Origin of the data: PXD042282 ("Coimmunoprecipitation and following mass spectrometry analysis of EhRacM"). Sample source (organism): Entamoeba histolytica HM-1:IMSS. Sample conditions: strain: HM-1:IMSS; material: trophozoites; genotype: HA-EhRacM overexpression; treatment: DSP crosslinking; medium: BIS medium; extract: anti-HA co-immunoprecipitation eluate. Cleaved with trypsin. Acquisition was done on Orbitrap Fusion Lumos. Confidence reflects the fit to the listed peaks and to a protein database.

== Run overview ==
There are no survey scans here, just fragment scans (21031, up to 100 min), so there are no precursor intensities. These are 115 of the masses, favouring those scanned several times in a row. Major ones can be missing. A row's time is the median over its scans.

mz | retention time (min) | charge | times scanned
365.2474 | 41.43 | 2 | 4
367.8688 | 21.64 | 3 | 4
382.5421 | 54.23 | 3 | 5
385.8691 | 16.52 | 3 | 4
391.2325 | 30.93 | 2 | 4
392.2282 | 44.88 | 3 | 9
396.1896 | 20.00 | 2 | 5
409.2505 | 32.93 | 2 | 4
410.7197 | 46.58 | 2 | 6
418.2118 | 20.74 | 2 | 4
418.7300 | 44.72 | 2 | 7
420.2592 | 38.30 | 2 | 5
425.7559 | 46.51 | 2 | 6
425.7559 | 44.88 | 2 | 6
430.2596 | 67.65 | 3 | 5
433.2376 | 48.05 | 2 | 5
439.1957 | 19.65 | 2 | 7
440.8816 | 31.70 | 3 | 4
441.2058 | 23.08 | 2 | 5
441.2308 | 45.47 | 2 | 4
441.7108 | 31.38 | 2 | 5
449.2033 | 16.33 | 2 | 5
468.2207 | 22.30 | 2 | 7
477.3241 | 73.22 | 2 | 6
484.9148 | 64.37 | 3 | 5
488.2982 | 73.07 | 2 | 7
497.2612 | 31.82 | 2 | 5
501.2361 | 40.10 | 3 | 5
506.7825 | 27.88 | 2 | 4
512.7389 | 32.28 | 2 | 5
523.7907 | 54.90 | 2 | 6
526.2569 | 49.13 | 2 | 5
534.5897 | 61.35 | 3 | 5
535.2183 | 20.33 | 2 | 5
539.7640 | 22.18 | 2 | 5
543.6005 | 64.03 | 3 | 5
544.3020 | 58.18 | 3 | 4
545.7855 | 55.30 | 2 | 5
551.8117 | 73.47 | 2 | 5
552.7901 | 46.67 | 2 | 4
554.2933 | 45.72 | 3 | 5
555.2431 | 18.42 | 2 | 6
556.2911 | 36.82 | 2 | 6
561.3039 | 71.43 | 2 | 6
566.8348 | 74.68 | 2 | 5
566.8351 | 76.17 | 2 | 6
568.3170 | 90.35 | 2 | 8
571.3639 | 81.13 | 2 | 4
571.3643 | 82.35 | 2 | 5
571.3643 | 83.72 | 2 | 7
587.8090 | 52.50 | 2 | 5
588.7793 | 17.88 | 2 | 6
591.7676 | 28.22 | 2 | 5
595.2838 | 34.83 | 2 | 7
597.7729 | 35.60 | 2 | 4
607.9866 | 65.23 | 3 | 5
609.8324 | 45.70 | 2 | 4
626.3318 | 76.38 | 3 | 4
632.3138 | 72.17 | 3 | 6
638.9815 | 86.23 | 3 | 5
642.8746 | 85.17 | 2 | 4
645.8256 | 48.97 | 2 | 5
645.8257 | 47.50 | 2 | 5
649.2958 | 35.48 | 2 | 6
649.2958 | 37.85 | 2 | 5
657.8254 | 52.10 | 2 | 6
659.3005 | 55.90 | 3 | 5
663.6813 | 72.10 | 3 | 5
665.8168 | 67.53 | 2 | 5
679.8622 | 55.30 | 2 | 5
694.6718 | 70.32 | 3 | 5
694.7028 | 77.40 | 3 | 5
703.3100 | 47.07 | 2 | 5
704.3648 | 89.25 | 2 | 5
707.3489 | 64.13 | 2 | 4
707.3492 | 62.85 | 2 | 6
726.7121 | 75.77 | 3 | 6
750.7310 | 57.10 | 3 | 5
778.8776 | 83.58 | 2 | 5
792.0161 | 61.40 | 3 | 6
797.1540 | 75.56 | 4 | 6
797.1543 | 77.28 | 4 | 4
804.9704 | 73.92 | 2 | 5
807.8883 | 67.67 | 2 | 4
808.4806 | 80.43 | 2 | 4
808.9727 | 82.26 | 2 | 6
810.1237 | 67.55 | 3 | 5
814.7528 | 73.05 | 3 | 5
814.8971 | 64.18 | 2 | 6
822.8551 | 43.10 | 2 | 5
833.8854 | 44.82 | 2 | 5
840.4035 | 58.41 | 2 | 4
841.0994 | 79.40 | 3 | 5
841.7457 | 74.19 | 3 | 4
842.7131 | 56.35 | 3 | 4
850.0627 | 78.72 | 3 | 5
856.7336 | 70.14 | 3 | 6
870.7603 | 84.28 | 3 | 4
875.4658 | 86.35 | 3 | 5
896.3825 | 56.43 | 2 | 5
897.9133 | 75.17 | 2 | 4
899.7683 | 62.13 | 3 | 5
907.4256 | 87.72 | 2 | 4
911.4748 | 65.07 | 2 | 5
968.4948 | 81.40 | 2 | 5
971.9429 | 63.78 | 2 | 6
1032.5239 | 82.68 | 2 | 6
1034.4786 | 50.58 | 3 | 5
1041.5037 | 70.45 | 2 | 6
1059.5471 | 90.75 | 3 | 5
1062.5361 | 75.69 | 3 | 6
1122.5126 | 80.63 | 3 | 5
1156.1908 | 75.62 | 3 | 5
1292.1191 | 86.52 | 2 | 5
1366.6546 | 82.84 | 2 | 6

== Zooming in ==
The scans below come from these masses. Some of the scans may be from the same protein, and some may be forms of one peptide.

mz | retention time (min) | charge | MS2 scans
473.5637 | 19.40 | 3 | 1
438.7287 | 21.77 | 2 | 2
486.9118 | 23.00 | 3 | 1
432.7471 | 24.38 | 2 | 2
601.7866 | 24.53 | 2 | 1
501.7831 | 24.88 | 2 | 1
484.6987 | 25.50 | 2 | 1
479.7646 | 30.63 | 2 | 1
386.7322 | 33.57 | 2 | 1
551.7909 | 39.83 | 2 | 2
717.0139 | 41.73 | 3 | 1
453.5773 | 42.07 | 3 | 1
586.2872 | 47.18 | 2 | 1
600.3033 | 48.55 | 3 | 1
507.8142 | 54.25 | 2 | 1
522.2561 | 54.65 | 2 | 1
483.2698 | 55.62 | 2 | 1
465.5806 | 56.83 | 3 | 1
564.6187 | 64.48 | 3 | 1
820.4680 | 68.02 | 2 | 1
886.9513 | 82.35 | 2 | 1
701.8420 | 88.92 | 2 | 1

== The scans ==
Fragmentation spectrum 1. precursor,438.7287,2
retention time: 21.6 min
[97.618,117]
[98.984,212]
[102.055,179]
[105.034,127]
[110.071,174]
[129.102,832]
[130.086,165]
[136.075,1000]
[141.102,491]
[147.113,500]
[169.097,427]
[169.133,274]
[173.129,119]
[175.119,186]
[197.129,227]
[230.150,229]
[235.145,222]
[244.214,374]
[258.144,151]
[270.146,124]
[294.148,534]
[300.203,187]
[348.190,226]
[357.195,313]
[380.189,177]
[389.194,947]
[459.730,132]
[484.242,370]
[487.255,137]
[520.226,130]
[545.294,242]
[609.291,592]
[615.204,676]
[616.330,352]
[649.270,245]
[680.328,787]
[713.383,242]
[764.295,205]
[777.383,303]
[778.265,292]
What each peak is: 147.113 -> y1 +K | 294.148 -> y2 +M[Oxidation] | 609.291 -> y5 +TVD | 680.328 -> y6 +A | 777.383 -> y7 +P | 389.194 -> y7^2 | 197.129 -> b2 +VP | 129.102 -> y1-H2O | 130.086 -> y1-NH3 | 230.150 -> y2-CH4SO | 545.294 -> y5-CH4SO | 616.330 -> y6-CH4SO | 713.383 -> y7-CH4SO | 357.195 -> y7-CH4SO^2 | 380.189 -> y7-H2O^2 | 169.133 -> a2 | 270.146 -> int(PAT) | 484.242 -> int(PATVD)
What it could be:
1) VPATVDM[Oxidation]K, probability 99%
Protein: C2 NT-type domain-containing protein (EHI_169670, C4M8U8)

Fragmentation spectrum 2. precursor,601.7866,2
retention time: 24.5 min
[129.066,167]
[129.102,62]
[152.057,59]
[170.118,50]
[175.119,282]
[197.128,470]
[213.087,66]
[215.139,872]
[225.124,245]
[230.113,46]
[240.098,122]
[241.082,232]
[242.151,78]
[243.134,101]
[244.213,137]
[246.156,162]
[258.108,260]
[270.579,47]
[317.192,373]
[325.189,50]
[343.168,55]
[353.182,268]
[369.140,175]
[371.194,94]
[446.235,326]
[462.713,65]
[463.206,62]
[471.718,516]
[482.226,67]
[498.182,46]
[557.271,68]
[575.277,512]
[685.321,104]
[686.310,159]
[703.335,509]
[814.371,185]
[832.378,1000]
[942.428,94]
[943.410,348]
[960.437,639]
What each peak is: 175.119 -> y1 +R | 246.156 -> y2 +A | 317.192 -> y3 +A | 446.235 -> y4 +E | 575.277 -> y5 +E | 703.335 -> y6 +Q | 832.378 -> y7 +E | 960.437 -> y8 +Q | 243.134 -> b2 +EI | 371.194 -> b3 +Q | 557.271 -> y5-H2O | 685.321 -> y6-H2O | 686.310 -> y6-NH3 | 343.168 -> y6-H2O^2 | 814.371 -> y7-H2O | 942.428 -> y8-H2O | 943.410 -> y8-NH3 | 471.718 -> y8-H2O^2 | 225.124 -> b2-H2O | 353.182 -> b3-H2O | 482.226 -> b4-H2O | 215.139 -> a2 | 230.113 -> int(QE-CO) | 240.098 -> int(QE-H2O) | 242.151 -> int(IQ) | 258.108 -> int(QE)
What it could be:
1) EIQEQEEAAR, probability 99%
Protein: C2 NT-type domain-containing protein (EHI_169670, C4M8U8)

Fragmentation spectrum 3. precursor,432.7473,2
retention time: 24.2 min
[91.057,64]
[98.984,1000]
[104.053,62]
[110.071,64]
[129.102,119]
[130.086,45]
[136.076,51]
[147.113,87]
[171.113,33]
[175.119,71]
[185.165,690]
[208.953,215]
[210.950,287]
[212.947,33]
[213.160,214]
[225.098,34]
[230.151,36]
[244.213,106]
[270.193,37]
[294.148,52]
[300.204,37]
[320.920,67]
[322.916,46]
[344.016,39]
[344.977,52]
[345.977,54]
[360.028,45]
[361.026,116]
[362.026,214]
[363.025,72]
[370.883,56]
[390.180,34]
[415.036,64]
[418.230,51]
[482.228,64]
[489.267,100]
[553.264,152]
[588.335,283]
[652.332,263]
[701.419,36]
What each peak is: 147.113 -> y1 +K | 294.148 -> y2 +M[Oxidation] | 482.228 -> y4 +ST | 553.264 -> y5 +A | 652.332 -> y6 +V | 213.160 -> b2 +VI | 129.102 -> y1-H2O | 130.086 -> y1-NH3 | 230.151 -> y2-CH4SO | 418.230 -> y4-CH4SO | 489.267 -> y5-CH4SO | 588.335 -> y6-CH4SO | 701.419 -> y7-CH4SO | 185.165 -> a2 | 104.053 -> immonium M
What it could be:
1) VIVASTM[Oxidation]K, probability 99%
Protein: C2 NT-type domain-containing protein (EHI_169670, C4M8U8)

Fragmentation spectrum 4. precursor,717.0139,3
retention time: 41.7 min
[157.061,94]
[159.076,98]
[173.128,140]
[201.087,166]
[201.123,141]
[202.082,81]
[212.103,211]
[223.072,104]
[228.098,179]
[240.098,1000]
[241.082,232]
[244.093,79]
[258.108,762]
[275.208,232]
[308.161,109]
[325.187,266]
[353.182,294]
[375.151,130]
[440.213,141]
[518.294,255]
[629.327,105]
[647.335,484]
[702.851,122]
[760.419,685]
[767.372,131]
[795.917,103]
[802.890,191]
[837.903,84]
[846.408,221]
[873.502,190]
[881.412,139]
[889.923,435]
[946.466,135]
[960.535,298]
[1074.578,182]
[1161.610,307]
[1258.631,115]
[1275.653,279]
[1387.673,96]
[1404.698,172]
What each peak is: 275.208 -> y2 +KK | 518.294 -> y4 +NE | 647.335 -> y5 +E | 760.419 -> y6 +I | 873.502 -> y7 +I | 960.535 -> y8 +S | 1074.578 -> y9 +N | 1161.610 -> y10 +S | 1275.653 -> y11 +N | 1404.698 -> y12 +E | 702.851 -> y12^2 | 767.372 -> y13^2 +E | 802.890 -> y14^2 +A | 846.408 -> y15^2 +S | 889.923 -> y16^2 +S | 946.466 -> y17^2 +I | 258.108 -> b2 +EQ | 629.327 -> y5-H2O | 1258.631 -> y11-NH3 | 1387.673 -> y12-NH3 | 881.412 -> y16-NH3^2 | 240.098 -> b2-H2O | 241.082 -> b2-NH3 | 353.182 -> b3-H2O | 440.213 -> b4-H2O | 159.076 -> int(SA) | 173.128 -> int(IS-CO) | 201.087 -> int(AE) | 201.123 -> int(IS) | 202.082 -> int(NS) | 244.093 -> int(EN) | 375.151 -> int(SSAE)
What it could be:
1) EQISSAEENSNSIIENEKK, probability 99%
Protein: C2 NT-type domain-containing protein (EHI_169670, C4M8U8)

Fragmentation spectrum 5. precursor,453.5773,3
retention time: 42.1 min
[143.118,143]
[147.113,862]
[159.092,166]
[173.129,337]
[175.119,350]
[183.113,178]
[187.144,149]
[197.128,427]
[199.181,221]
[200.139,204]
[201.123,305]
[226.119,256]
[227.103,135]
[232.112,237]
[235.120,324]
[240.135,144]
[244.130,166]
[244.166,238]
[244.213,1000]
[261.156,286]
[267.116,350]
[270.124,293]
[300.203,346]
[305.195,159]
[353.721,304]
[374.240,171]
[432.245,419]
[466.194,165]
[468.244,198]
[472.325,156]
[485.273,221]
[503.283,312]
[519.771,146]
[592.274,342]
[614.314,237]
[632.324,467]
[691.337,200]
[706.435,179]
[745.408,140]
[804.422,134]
What each peak is: 147.113 -> y1 +K | 261.156 -> y2 +N | 374.240 -> y3 +L | 503.283 -> y4 +E | 632.324 -> y5 +E | 745.408 -> y6 +I | 614.314 -> b5 | 244.130 -> y2-NH3 | 485.273 -> y4-H2O | 240.135 -> b2-H2O | 468.244 -> b4-H2O | 235.120 -> b4-NH3^2
What it could be:
1) EKDIQIEELNK, probability 99%
Protein: C2 NT-type domain-containing protein (EHI_169670, C4M8U8)

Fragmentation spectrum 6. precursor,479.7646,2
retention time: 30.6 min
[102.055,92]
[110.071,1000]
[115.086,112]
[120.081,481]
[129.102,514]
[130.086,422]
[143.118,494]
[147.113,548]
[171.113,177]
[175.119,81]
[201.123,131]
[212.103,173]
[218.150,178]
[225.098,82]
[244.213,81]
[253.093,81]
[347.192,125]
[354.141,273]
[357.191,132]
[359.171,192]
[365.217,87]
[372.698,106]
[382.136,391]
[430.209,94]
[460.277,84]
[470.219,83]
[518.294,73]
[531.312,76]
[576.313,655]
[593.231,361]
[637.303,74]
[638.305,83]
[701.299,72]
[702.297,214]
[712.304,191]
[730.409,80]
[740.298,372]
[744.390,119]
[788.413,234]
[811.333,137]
What each peak is: 147.113 -> y1 +K | 347.192 -> y3 +AE | 460.277 -> y4 +L | 531.312 -> y5 +A | 788.413 -> y7 +EQ | 171.113 -> b2 +AV | 129.102 -> y1-H2O | 130.086 -> y1-NH3 | 143.118 -> a2 | 102.055 -> immonium E
What it could be:
1) AVEQALAEK, probability 95%
Protein: C2 NT-type domain-containing protein (EHI_169670, C4M8U8)

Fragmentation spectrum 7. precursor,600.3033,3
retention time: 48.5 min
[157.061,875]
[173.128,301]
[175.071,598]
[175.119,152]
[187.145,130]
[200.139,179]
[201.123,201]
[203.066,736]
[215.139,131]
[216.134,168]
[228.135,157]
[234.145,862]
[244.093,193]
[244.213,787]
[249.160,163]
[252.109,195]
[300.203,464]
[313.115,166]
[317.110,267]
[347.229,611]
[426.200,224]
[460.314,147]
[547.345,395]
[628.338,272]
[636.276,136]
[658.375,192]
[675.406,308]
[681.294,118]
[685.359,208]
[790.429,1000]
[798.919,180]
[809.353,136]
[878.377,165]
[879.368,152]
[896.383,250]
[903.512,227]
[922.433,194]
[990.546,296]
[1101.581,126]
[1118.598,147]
What each peak is: 234.145 -> y2 +SK | 347.229 -> y3 +L | 460.314 -> y4 +I | 547.345 -> y5 +S | 675.406 -> y6 +Q | 790.429 -> y7 +D | 903.512 -> y8 +I | 990.546 -> y9 +S | 1118.598 -> y10 +Q | 628.338 -> y11^2 +H | 685.359 -> y12^2 +N | 798.919 -> y14^2 +NL | 203.066 -> b2 +SD | 317.110 -> b3 +N | 681.294 -> b6 +LNH | 809.353 -> b7 +Q | 896.383 -> b8 +S | 216.134 -> y2-H2O | 658.375 -> y6-NH3 | 1101.581 -> y10-NH3 | 878.377 -> b8-H2O | 879.368 -> b8-NH3 | 175.071 -> a2 | 173.128 -> int(SI-CO) | 200.139 -> int(NL-CO) | 201.123 -> int(SI) | 228.135 -> int(NL) | 244.093 -> int(DQ) | 252.109 -> int(NH)
What it could be:
1) SDNLNHQSIDQSILSK, probability 99%
Protein: C2 NT-type domain-containing protein (EHI_169670, C4M8U8)

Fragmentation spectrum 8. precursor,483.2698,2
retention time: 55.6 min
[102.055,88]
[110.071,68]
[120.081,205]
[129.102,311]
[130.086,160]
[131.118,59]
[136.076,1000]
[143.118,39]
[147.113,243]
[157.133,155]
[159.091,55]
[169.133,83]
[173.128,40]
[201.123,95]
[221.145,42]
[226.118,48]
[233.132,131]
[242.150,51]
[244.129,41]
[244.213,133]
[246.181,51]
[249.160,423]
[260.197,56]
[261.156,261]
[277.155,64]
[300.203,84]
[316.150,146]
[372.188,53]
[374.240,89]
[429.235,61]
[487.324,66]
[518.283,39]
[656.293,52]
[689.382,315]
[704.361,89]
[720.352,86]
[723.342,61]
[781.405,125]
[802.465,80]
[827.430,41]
What each peak is: 147.113 -> y1 +K | 261.156 -> y2 +N | 374.240 -> y3 +L | 487.324 -> y4 +I | 689.382 -> y6 +SD | 802.465 -> y7 +L | 277.155 -> b2 +YL | 129.102 -> y1-H2O | 130.086 -> y1-NH3 | 244.129 -> y2-NH3 | 249.160 -> a2 | 173.128 -> int(LS-CO) | 201.123 -> int(LS) | 316.150 -> int(LSD) | 429.235 -> int(LSDI) | 136.076 -> immonium Y
What it could be:
1) YLSDILNK, probability 98%
Protein: C2 NT-type domain-containing protein (EHI_169670, C4M8U8)

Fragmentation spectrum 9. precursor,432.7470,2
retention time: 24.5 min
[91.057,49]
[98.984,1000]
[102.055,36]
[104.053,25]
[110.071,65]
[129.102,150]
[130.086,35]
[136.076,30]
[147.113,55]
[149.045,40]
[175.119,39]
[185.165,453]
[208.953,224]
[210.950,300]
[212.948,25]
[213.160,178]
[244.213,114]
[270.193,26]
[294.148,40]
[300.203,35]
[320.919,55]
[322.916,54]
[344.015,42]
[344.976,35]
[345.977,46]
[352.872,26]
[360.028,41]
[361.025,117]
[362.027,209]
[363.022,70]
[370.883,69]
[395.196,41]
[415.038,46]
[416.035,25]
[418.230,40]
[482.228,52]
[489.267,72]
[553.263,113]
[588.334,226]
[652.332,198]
Same precursor as scan 3 and at about the same time. The peaks in common include scan 3's b2, y1, y2, y4, y5 and y6.
What each peak is: 147.113 -> y1 +K | 294.148 -> y2 +M[Oxidation] | 395.196 -> y3 +T | 482.228 -> y4 +S | 553.263 -> y5 +A | 652.332 -> y6 +V | 213.160 -> b2 +VI | 129.102 -> y1-H2O | 130.086 -> y1-NH3 | 418.230 -> y4-CH4SO | 489.267 -> y5-CH4SO | 588.334 -> y6-CH4SO | 185.165 -> a2 | 104.053 -> immonium M
What it could be:
1) VIVASTM[Oxidation]K, probability 99%
Protein: C2 NT-type domain-containing protein (EHI_169670, C4M8U8)

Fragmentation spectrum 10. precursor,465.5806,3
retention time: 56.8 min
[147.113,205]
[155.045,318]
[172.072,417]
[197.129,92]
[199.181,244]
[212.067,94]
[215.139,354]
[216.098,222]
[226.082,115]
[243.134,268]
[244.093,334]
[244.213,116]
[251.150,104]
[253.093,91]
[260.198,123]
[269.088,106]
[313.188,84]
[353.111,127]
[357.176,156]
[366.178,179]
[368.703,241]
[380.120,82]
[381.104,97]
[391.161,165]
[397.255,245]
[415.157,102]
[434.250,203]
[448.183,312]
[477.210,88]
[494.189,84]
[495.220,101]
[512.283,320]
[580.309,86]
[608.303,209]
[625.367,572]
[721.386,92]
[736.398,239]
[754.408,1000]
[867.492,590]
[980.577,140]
What each peak is: 147.113 -> y1 +K | 260.198 -> y2 +L | 397.255 -> y3 +H | 512.283 -> y4 +D | 625.367 -> y5 +L | 313.188 -> y5^2 | 754.408 -> y6 +E | 867.492 -> y7 +I | 434.250 -> y7^2 | 980.577 -> y8 +I | 172.072 -> b2 +GN | 415.157 -> b4 +NE | 736.398 -> y6-H2O | 368.703 -> y6-H2O^2 | 155.045 -> b2-NH3 | 269.088 -> b3-NH3 | 215.139 -> int(EI-CO) | 216.098 -> int(NE-CO) | 226.082 -> int(NE-H2O) | 243.134 -> int(EI) | 244.093 -> int(NE) | 251.150 -> int(HL) | 253.093 -> int(DH) | 357.176 -> int(NEI) | 366.178 -> int(LDH) | 495.220 -> int(ELDH)
What it could be:
1) GNNEIIELDHLK, probability 99%
Protein: C2 NT-type domain-containing protein (EHI_169670, C4M8U8)

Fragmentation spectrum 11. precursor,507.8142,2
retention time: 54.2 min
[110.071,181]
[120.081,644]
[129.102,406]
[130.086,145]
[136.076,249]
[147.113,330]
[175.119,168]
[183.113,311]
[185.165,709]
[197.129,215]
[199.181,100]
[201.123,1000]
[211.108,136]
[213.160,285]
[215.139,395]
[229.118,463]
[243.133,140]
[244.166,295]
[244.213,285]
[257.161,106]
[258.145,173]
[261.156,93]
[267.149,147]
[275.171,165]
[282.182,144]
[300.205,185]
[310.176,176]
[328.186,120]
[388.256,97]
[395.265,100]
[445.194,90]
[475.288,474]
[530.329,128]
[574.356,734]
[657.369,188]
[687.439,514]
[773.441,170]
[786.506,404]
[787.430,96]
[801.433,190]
What each peak is: 147.113 -> y1 +K | 275.171 -> y2 +Q | 388.256 -> y3 +L | 475.288 -> y4 +S | 574.356 -> y5 +V | 687.439 -> y6 +I | 786.506 -> y7 +V | 229.118 -> b2 +EV | 328.186 -> b3 +V | 129.102 -> y1-H2O | 130.086 -> y1-NH3 | 257.161 -> y2-H2O | 258.145 -> y2-NH3 | 211.108 -> b2-H2O | 310.176 -> b3-H2O | 201.123 -> a2 | 185.165 -> int(VI-CO) | 213.160 -> int(VI)
What it could be:
1) EVVIVSLQK, probability 99%
Protein: C2 NT-type domain-containing protein (EHI_169670, C4M8U8)

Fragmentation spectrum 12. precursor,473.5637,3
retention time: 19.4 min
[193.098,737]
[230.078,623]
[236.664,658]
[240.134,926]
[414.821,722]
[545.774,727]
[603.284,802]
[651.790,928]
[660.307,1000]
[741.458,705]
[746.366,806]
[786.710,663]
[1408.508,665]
What each peak is: 746.366 -> y6 | 545.774 -> y9^2 +SEK | 603.284 -> y10^2 +D | 660.307 -> y11^2 +N | 651.790 -> y11-NH3^2 | 230.078 -> int(ND)
What it could be:
1) VNDSEKENNELK, probability 90%
Protein: C2 NT-type domain-containing protein (EHI_169670, C4M8U8)

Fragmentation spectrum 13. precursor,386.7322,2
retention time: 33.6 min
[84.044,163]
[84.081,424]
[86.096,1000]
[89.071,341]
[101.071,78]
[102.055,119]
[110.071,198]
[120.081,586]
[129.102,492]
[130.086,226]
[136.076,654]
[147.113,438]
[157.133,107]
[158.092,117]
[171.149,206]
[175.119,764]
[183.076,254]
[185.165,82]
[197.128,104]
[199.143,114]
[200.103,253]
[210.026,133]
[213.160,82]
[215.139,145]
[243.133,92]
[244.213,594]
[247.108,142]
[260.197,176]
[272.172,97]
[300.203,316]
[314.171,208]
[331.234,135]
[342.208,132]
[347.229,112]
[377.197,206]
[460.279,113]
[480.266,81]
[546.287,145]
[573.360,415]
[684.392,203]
What each peak is: 147.113 -> y1 +K | 260.197 -> y2 +L | 331.234 -> y3 +A | 460.279 -> y4 +E | 573.360 -> y5 +I | 200.103 -> b2 +AQ | 129.102 -> y1-H2O | 130.086 -> y1-NH3 | 684.392 -> y6-NH3 | 342.208 -> y6-H2O^2 | 183.076 -> b2-NH3 | 314.171 -> int(IEA) | 84.044 -> immonium E-H2O | 84.081 -> immonium K-NH3 | 86.096 -> immonium L/I | 101.071 -> immonium Q | 102.055 -> immonium E
What it could be:
1) AQIEALK, probability 99%
Protein: C2 NT-type domain-containing protein (EHI_169670, C4M8U8)

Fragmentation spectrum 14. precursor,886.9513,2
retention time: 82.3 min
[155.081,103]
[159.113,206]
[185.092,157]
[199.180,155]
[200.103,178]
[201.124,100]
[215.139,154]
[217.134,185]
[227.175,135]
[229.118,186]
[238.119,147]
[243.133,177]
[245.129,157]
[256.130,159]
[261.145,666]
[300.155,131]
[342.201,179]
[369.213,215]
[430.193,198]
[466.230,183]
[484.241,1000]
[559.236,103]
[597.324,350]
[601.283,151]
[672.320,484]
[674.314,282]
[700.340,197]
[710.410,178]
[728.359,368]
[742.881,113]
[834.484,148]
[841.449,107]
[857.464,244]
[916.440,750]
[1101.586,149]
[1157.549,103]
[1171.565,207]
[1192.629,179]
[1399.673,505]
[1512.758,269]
What each peak is: 261.145 -> y2 +IE | 857.464 -> y8 | 1101.586 -> y10 +PF | 243.133 -> b2 +IE | 601.283 -> b5 +KDD | 672.320 -> b6 +A | 916.440 -> b8 +PF | 1171.565 -> b11 +PSA | 1399.673 -> b13 +LD | 700.340 -> b13^2 | 1512.758 -> b14 +L | 215.139 -> a2 | 185.092 -> int(PS) | 199.180 -> int(LI-CO) | 201.124 -> int(LD-CO) | 217.134 -> int(PF-CO) | 227.175 -> int(LI) | 229.118 -> int(LD) | 238.119 -> int(PSA-H2O) | 245.129 -> int(PF) | 256.130 -> int(PSA) | 300.155 -> int(ALD) | 342.201 -> int(LDL) | 369.213 -> int(PSAL) | 430.193 -> int(KDDA) | 484.241 -> int(PSALD) | 597.324 -> int(PSALDL)
What it could be:
1) IEKDDAPFPSALDLIE, probability 90%
Protein: C2 NT-type domain-containing protein (EHI_169670, C4M8U8)

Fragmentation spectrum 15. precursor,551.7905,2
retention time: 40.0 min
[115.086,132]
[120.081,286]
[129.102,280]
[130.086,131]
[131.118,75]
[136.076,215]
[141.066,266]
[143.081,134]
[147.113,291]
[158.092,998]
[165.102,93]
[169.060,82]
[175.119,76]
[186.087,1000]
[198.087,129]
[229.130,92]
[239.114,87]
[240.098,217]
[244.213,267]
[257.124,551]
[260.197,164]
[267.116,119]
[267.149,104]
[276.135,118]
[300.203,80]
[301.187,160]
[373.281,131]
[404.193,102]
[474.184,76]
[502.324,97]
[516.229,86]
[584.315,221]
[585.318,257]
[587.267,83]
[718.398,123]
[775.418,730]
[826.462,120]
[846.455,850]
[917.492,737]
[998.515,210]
What each peak is: 147.113 -> y1 +K | 260.197 -> y2 +L | 373.281 -> y3 +L | 502.324 -> y4 +E | 718.398 -> y6 +SE | 775.418 -> y7 +G | 846.455 -> y8 +A | 917.492 -> y9 +A | 186.087 -> b2 +NA | 257.124 -> b3 +A | 129.102 -> y1-H2O | 130.086 -> y1-NH3 | 169.060 -> b2-NH3 | 239.114 -> b3-H2O | 240.098 -> b3-NH3 | 158.092 -> a2 | 229.130 -> a3 | 115.086 -> int(AA-CO) | 143.081 -> int(AA)
What it could be:
1) NAAAGSEELLK, probability 99%
Protein: C2 NT-type domain-containing protein (EHI_169670, C4M8U8)

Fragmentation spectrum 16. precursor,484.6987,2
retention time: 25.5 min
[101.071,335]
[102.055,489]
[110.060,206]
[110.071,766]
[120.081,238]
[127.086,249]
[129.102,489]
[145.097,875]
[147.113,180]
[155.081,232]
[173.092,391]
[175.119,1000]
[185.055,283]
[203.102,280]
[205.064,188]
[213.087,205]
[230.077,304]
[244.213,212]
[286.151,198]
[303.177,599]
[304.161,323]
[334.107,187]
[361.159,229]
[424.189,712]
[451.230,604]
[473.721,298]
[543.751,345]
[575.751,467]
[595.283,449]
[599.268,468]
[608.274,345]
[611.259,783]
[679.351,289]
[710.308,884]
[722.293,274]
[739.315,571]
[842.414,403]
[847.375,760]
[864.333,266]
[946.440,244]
What each peak is: 175.119 -> y1 +R | 304.161 -> y2 +E | 451.230 -> y3 +F | 611.259 -> y4 +C[Carbamidomethyl] | 739.315 -> y5 +Q | 230.077 -> b2 +DN | 286.151 -> y2-H2O | 722.293 -> y5-NH3 | 361.159 -> y5-H2O^2 | 101.071 -> immonium Q | 102.055 -> immonium E | 120.081 -> immonium F
What it could be:
1) DNQC[Carbamidomethyl]FER, probability 99%
Protein: C2 NT-type domain-containing protein (EHI_169670, C4M8U8)

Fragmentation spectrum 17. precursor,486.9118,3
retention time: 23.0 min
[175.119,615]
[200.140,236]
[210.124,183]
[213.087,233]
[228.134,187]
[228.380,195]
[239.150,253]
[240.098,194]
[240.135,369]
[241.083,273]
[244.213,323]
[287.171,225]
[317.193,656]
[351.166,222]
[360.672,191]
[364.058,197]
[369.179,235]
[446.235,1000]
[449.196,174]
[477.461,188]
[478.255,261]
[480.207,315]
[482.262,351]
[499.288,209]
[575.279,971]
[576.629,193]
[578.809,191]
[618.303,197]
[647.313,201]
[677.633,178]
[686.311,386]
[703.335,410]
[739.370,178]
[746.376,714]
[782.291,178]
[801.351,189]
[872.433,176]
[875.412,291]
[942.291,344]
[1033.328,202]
Compared with scan 2, this peptide measures about 256.15 Da heavier. Shared peaks include that scan's y1, y3, y4, y5 and y6. Moved by the same mass: scan 2's b2 to 499.288 (b4 here).
What each peak is: 175.119 -> y1 +R | 317.193 -> y3 +AA | 446.235 -> y4 +E | 575.279 -> y5 +E | 703.335 -> y6 +Q | 499.288 -> b4 | 686.311 -> y6-NH3 | 239.150 -> b2-H2O | 240.135 -> b2-NH3 | 369.179 -> b3-NH3 | 482.262 -> b4-NH3 | 739.370 -> b6-NH3
What it could be:
1) QKEIQEQEEAAR, probability 99%
Protein: C2 NT-type domain-containing protein (EHI_169670, C4M8U8)

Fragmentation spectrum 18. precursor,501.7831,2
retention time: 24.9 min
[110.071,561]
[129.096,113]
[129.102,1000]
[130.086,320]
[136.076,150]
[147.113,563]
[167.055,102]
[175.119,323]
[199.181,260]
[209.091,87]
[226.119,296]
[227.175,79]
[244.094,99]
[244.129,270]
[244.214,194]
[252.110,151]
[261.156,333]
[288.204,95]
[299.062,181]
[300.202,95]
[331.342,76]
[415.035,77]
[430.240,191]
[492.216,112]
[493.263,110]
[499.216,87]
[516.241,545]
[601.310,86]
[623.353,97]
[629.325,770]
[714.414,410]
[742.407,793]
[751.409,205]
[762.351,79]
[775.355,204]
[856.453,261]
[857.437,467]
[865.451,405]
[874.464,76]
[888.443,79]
What each peak is: 147.113 -> y1 +K | 261.156 -> y2 +N | 516.241 -> b4 | 629.325 -> b5 +I | 742.407 -> b6 +L | 856.453 -> b7 +N | 129.102 -> y1-H2O | 130.086 -> y1-NH3 | 244.129 -> y2-NH3 | 499.216 -> b4-NH3 | 714.414 -> a6
What it could be:
1) RTEEILNK, probability 75%
2) another sequence or form, probability 25%

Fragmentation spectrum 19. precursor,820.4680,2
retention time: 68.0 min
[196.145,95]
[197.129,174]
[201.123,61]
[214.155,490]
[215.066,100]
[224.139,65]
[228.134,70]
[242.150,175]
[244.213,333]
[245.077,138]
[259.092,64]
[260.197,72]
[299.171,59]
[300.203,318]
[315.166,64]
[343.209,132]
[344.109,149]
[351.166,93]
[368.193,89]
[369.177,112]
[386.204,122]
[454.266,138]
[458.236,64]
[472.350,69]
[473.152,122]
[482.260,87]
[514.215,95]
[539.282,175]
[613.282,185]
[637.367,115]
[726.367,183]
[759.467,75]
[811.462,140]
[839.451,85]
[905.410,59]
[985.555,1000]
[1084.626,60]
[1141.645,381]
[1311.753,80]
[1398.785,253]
What each peak is: 260.197 -> y2 +LK | 472.350 -> y4 +VI | 759.467 -> y7 +GTE | 985.555 -> y9 +PE | 1084.626 -> y10 +V | 1141.645 -> y11 +G | 1311.753 -> y13 +GI | 1398.785 -> y14 +S | 242.150 -> b2 +QI | 386.204 -> b4 +SG | 224.139 -> b2-H2O | 368.193 -> b4-H2O | 369.177 -> b4-NH3 | 482.260 -> b5-NH3 | 539.282 -> b6-NH3 | 637.367 -> b7-H2O | 214.155 -> a2 | 811.462 -> parent-H2O^2 | 197.129 -> int(VP) | 201.123 -> int(IS) | 228.134 -> int(GIG) | 315.166 -> int(SGIG) | 514.215 -> int(PEGTE) | 613.282 -> int(PEGTEV)
What it could be:
1) QISGIGVPEGTEVILK, probability 99%
Protein: C2 NT-type domain-containing protein (EHI_169670, C4M8U8)

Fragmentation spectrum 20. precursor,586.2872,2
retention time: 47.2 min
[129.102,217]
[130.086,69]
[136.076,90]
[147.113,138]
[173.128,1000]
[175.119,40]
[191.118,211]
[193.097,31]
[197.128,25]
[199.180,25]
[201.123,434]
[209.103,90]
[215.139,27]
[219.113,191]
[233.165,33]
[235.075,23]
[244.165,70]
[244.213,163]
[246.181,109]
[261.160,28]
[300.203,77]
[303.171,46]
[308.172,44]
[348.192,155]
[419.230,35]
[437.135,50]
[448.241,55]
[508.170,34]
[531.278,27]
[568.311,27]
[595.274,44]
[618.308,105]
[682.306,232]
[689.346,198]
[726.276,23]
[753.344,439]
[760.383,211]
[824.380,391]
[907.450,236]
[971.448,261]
What each peak is: 147.113 -> y1 +K | 246.181 -> y2 +V | 448.241 -> y4 +SD | 595.274 -> y5 +M[Oxidation] | 682.306 -> y6 +S | 753.344 -> y7 +A | 824.380 -> y8 +A | 971.448 -> y9 +F | 201.123 -> b2 +SL | 348.192 -> b3 +F | 419.230 -> b4 +A | 129.102 -> y1-H2O | 130.086 -> y1-NH3 | 531.278 -> y5-CH4SO | 618.308 -> y6-CH4SO | 689.346 -> y7-CH4SO | 760.383 -> y8-CH4SO | 907.450 -> y9-CH4SO | 173.128 -> a2 | 191.118 -> int(FA-CO) | 219.113 -> int(FA) | 233.165 -> int(LF-CO) | 235.075 -> int(SM[Oxidation]) | 261.160 -> int(LF) | 437.135 -> int(SM[Oxidation]SD)
What it could be:
1) SLFAASM[Oxidation]SDVK, probability 99%
Protein: C2 NT-type domain-containing protein (EHI_169670, C4M8U8)

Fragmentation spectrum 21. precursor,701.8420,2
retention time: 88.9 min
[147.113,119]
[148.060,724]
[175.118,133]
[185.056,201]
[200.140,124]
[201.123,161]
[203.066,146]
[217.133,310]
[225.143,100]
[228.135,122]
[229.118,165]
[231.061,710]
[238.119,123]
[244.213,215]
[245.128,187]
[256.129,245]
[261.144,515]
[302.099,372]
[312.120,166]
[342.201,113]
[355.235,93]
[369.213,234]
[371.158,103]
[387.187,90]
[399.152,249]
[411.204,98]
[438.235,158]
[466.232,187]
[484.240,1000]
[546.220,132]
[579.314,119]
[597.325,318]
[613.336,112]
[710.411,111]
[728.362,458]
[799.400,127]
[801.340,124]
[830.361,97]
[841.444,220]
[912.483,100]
Relative to scan 14, this peptide measures about 370.22 Da lighter. Shared peaks include scan 14's y2. Shifted by that mass: scan 14's b5 to 231.061 (b2 here), b6 to 302.099 (b3 here), b8 to 546.220 (b5 here), b11 to 801.340 (b8 here).
What each peak is: 148.060 -> y1 +E | 261.144 -> y2 +I | 231.061 -> b2 +DD | 302.099 -> b3 +A | 399.152 -> b4 +P | 546.220 -> b5 +F | 801.340 -> b8 +PSA | 203.066 -> a2 | 371.158 -> a4 | 238.119 -> int(PSA-H2O) | 256.129 -> int(PSA) | 342.201 -> int(LDL) | 369.213 -> int(PSAL) | 387.187 -> int(SALD) | 484.240 -> int(PSALD) | 597.325 -> int(PSALDL) | 613.336 -> int(PFPSAL)
What it could be:
1) DDAPFPSALDLIE, probability 99%
Protein: C2 NT-type domain-containing protein (EHI_169670, C4M8U8)

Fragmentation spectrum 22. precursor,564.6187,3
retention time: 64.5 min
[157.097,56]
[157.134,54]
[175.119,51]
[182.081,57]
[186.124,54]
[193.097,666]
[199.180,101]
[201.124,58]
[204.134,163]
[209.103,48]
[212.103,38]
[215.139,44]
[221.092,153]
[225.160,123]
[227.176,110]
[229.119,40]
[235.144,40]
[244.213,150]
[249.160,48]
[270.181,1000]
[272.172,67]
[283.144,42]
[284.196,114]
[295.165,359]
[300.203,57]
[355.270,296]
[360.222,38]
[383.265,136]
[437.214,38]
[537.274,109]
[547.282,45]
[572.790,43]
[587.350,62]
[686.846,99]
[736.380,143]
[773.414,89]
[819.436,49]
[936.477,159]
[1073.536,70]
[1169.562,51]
What each peak is: 204.134 -> y2 +GK | 360.222 -> y4 +GV | 587.350 -> y6 +LN | 773.414 -> y8 +AD | 936.477 -> y9 +Y | 1073.536 -> y10 +H | 537.274 -> y10^2 | 572.790 -> y11^2 +A | 686.846 -> y13^2 +DL | 736.380 -> y14^2 +V | 221.092 -> b2 +GY | 186.124 -> y2-H2O | 193.097 -> a2 | 437.214 -> int(DLAH)
What it could be:
1) GYVDLAHYADLNGVGK, probability 99%
Protein: C2 NT-type domain-containing protein (EHI_169670, C4M8U8)

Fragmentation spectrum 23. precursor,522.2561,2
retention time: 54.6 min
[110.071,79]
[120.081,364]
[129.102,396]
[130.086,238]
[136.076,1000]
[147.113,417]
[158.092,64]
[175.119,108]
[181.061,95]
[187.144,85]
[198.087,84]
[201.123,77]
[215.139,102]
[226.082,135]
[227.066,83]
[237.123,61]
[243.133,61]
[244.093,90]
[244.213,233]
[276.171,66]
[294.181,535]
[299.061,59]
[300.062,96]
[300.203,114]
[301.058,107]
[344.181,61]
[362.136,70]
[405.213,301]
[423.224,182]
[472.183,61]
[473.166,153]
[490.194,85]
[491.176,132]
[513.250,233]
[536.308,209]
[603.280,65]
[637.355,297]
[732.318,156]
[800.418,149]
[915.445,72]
What each peak is: 147.113 -> y1 +K | 294.181 -> y2 +F | 423.224 -> y3 +E | 536.308 -> y4 +I | 637.355 -> y5 +T | 800.418 -> y6 +Y | 915.445 -> y7 +D | 244.093 -> b2 +QD | 129.102 -> y1-H2O | 130.086 -> y1-NH3 | 276.171 -> y2-H2O | 405.213 -> y3-H2O | 226.082 -> b2-H2O | 227.066 -> b2-NH3 | 490.194 -> b4-H2O | 491.176 -> b4-NH3 | 603.280 -> b5-H2O | 732.318 -> b6-H2O | 513.250 -> parent-H2O^2 | 187.144 -> int(TI-CO) | 215.139 -> int(TI) | 243.133 -> int(IE) | 344.181 -> int(TIE) | 120.081 -> immonium F | 136.076 -> immonium Y
What it could be:
1) QDYTIEFK, probability 99%
Protein: C2 NT-type domain-containing protein (EHI_169670, C4M8U8)

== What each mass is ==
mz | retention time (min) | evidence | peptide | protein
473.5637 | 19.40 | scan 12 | VNDSEKENNELK | C2 NT-type domain-containing protein (C4M8U8)
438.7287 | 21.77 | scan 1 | VPATVDM[Oxidation]K | C2 NT-type domain-containing protein (C4M8U8)
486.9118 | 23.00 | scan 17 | QKEIQEQEEAAR | C2 NT-type domain-containing protein (C4M8U8)
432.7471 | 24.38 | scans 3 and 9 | VIVASTM[Oxidation]K | C2 NT-type domain-containing protein (C4M8U8)
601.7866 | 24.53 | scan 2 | EIQEQEEAAR | C2 NT-type domain-containing protein (C4M8U8)
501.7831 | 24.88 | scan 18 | RTEEILNK (uncertain) | -
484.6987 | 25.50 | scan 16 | DNQC[Carbamidomethyl]FER | C2 NT-type domain-containing protein (C4M8U8)
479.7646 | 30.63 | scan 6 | AVEQALAEK | C2 NT-type domain-containing protein (C4M8U8)
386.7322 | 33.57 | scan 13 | AQIEALK | C2 NT-type domain-containing protein (C4M8U8)
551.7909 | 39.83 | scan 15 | NAAAGSEELLK | C2 NT-type domain-containing protein (C4M8U8)
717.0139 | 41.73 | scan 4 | EQISSAEENSNSIIENEKK | C2 NT-type domain-containing protein (C4M8U8)
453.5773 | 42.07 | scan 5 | EKDIQIEELNK | C2 NT-type domain-containing protein (C4M8U8)
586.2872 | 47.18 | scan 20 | SLFAASM[Oxidation]SDVK | C2 NT-type domain-containing protein (C4M8U8)
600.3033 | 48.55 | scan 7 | SDNLNHQSIDQSILSK | C2 NT-type domain-containing protein (C4M8U8)
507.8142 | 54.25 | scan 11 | EVVIVSLQK | C2 NT-type domain-containing protein (C4M8U8)
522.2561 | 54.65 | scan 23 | QDYTIEFK | C2 NT-type domain-containing protein (C4M8U8)
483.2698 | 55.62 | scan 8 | YLSDILNK | C2 NT-type domain-containing protein (C4M8U8)
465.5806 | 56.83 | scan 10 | GNNEIIELDHLK | C2 NT-type domain-containing protein (C4M8U8)
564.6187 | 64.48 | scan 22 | GYVDLAHYADLNGVGK | C2 NT-type domain-containing protein (C4M8U8)
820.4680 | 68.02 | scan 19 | QISGIGVPEGTEVILK | C2 NT-type domain-containing protein (C4M8U8)
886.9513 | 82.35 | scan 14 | IEKDDAPFPSALDLIE | C2 NT-type domain-containing protein (C4M8U8)
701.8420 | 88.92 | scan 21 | DDAPFPSALDLIE | C2 NT-type domain-containing protein (C4M8U8)

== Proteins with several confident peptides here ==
- Scans 1, 2, 3, 4, 5, 6, 7, 8, 9, 10, 11, 12, 13, 14, 15, 16, 17, 19, 20, 21, 22 and 23: 21 peptides of C2 NT-type domain-containing protein (EHI_169670, C4M8U8). These scans cover residues 11-34, 100-115, 125-132, 216-227, 256-266, 286-294, 307-313, 326-336, 426-437, 453-463, 488-506, 540-548, 609-620, 670-677, 688-694, 711-718 and 832-863 of its 863 residues.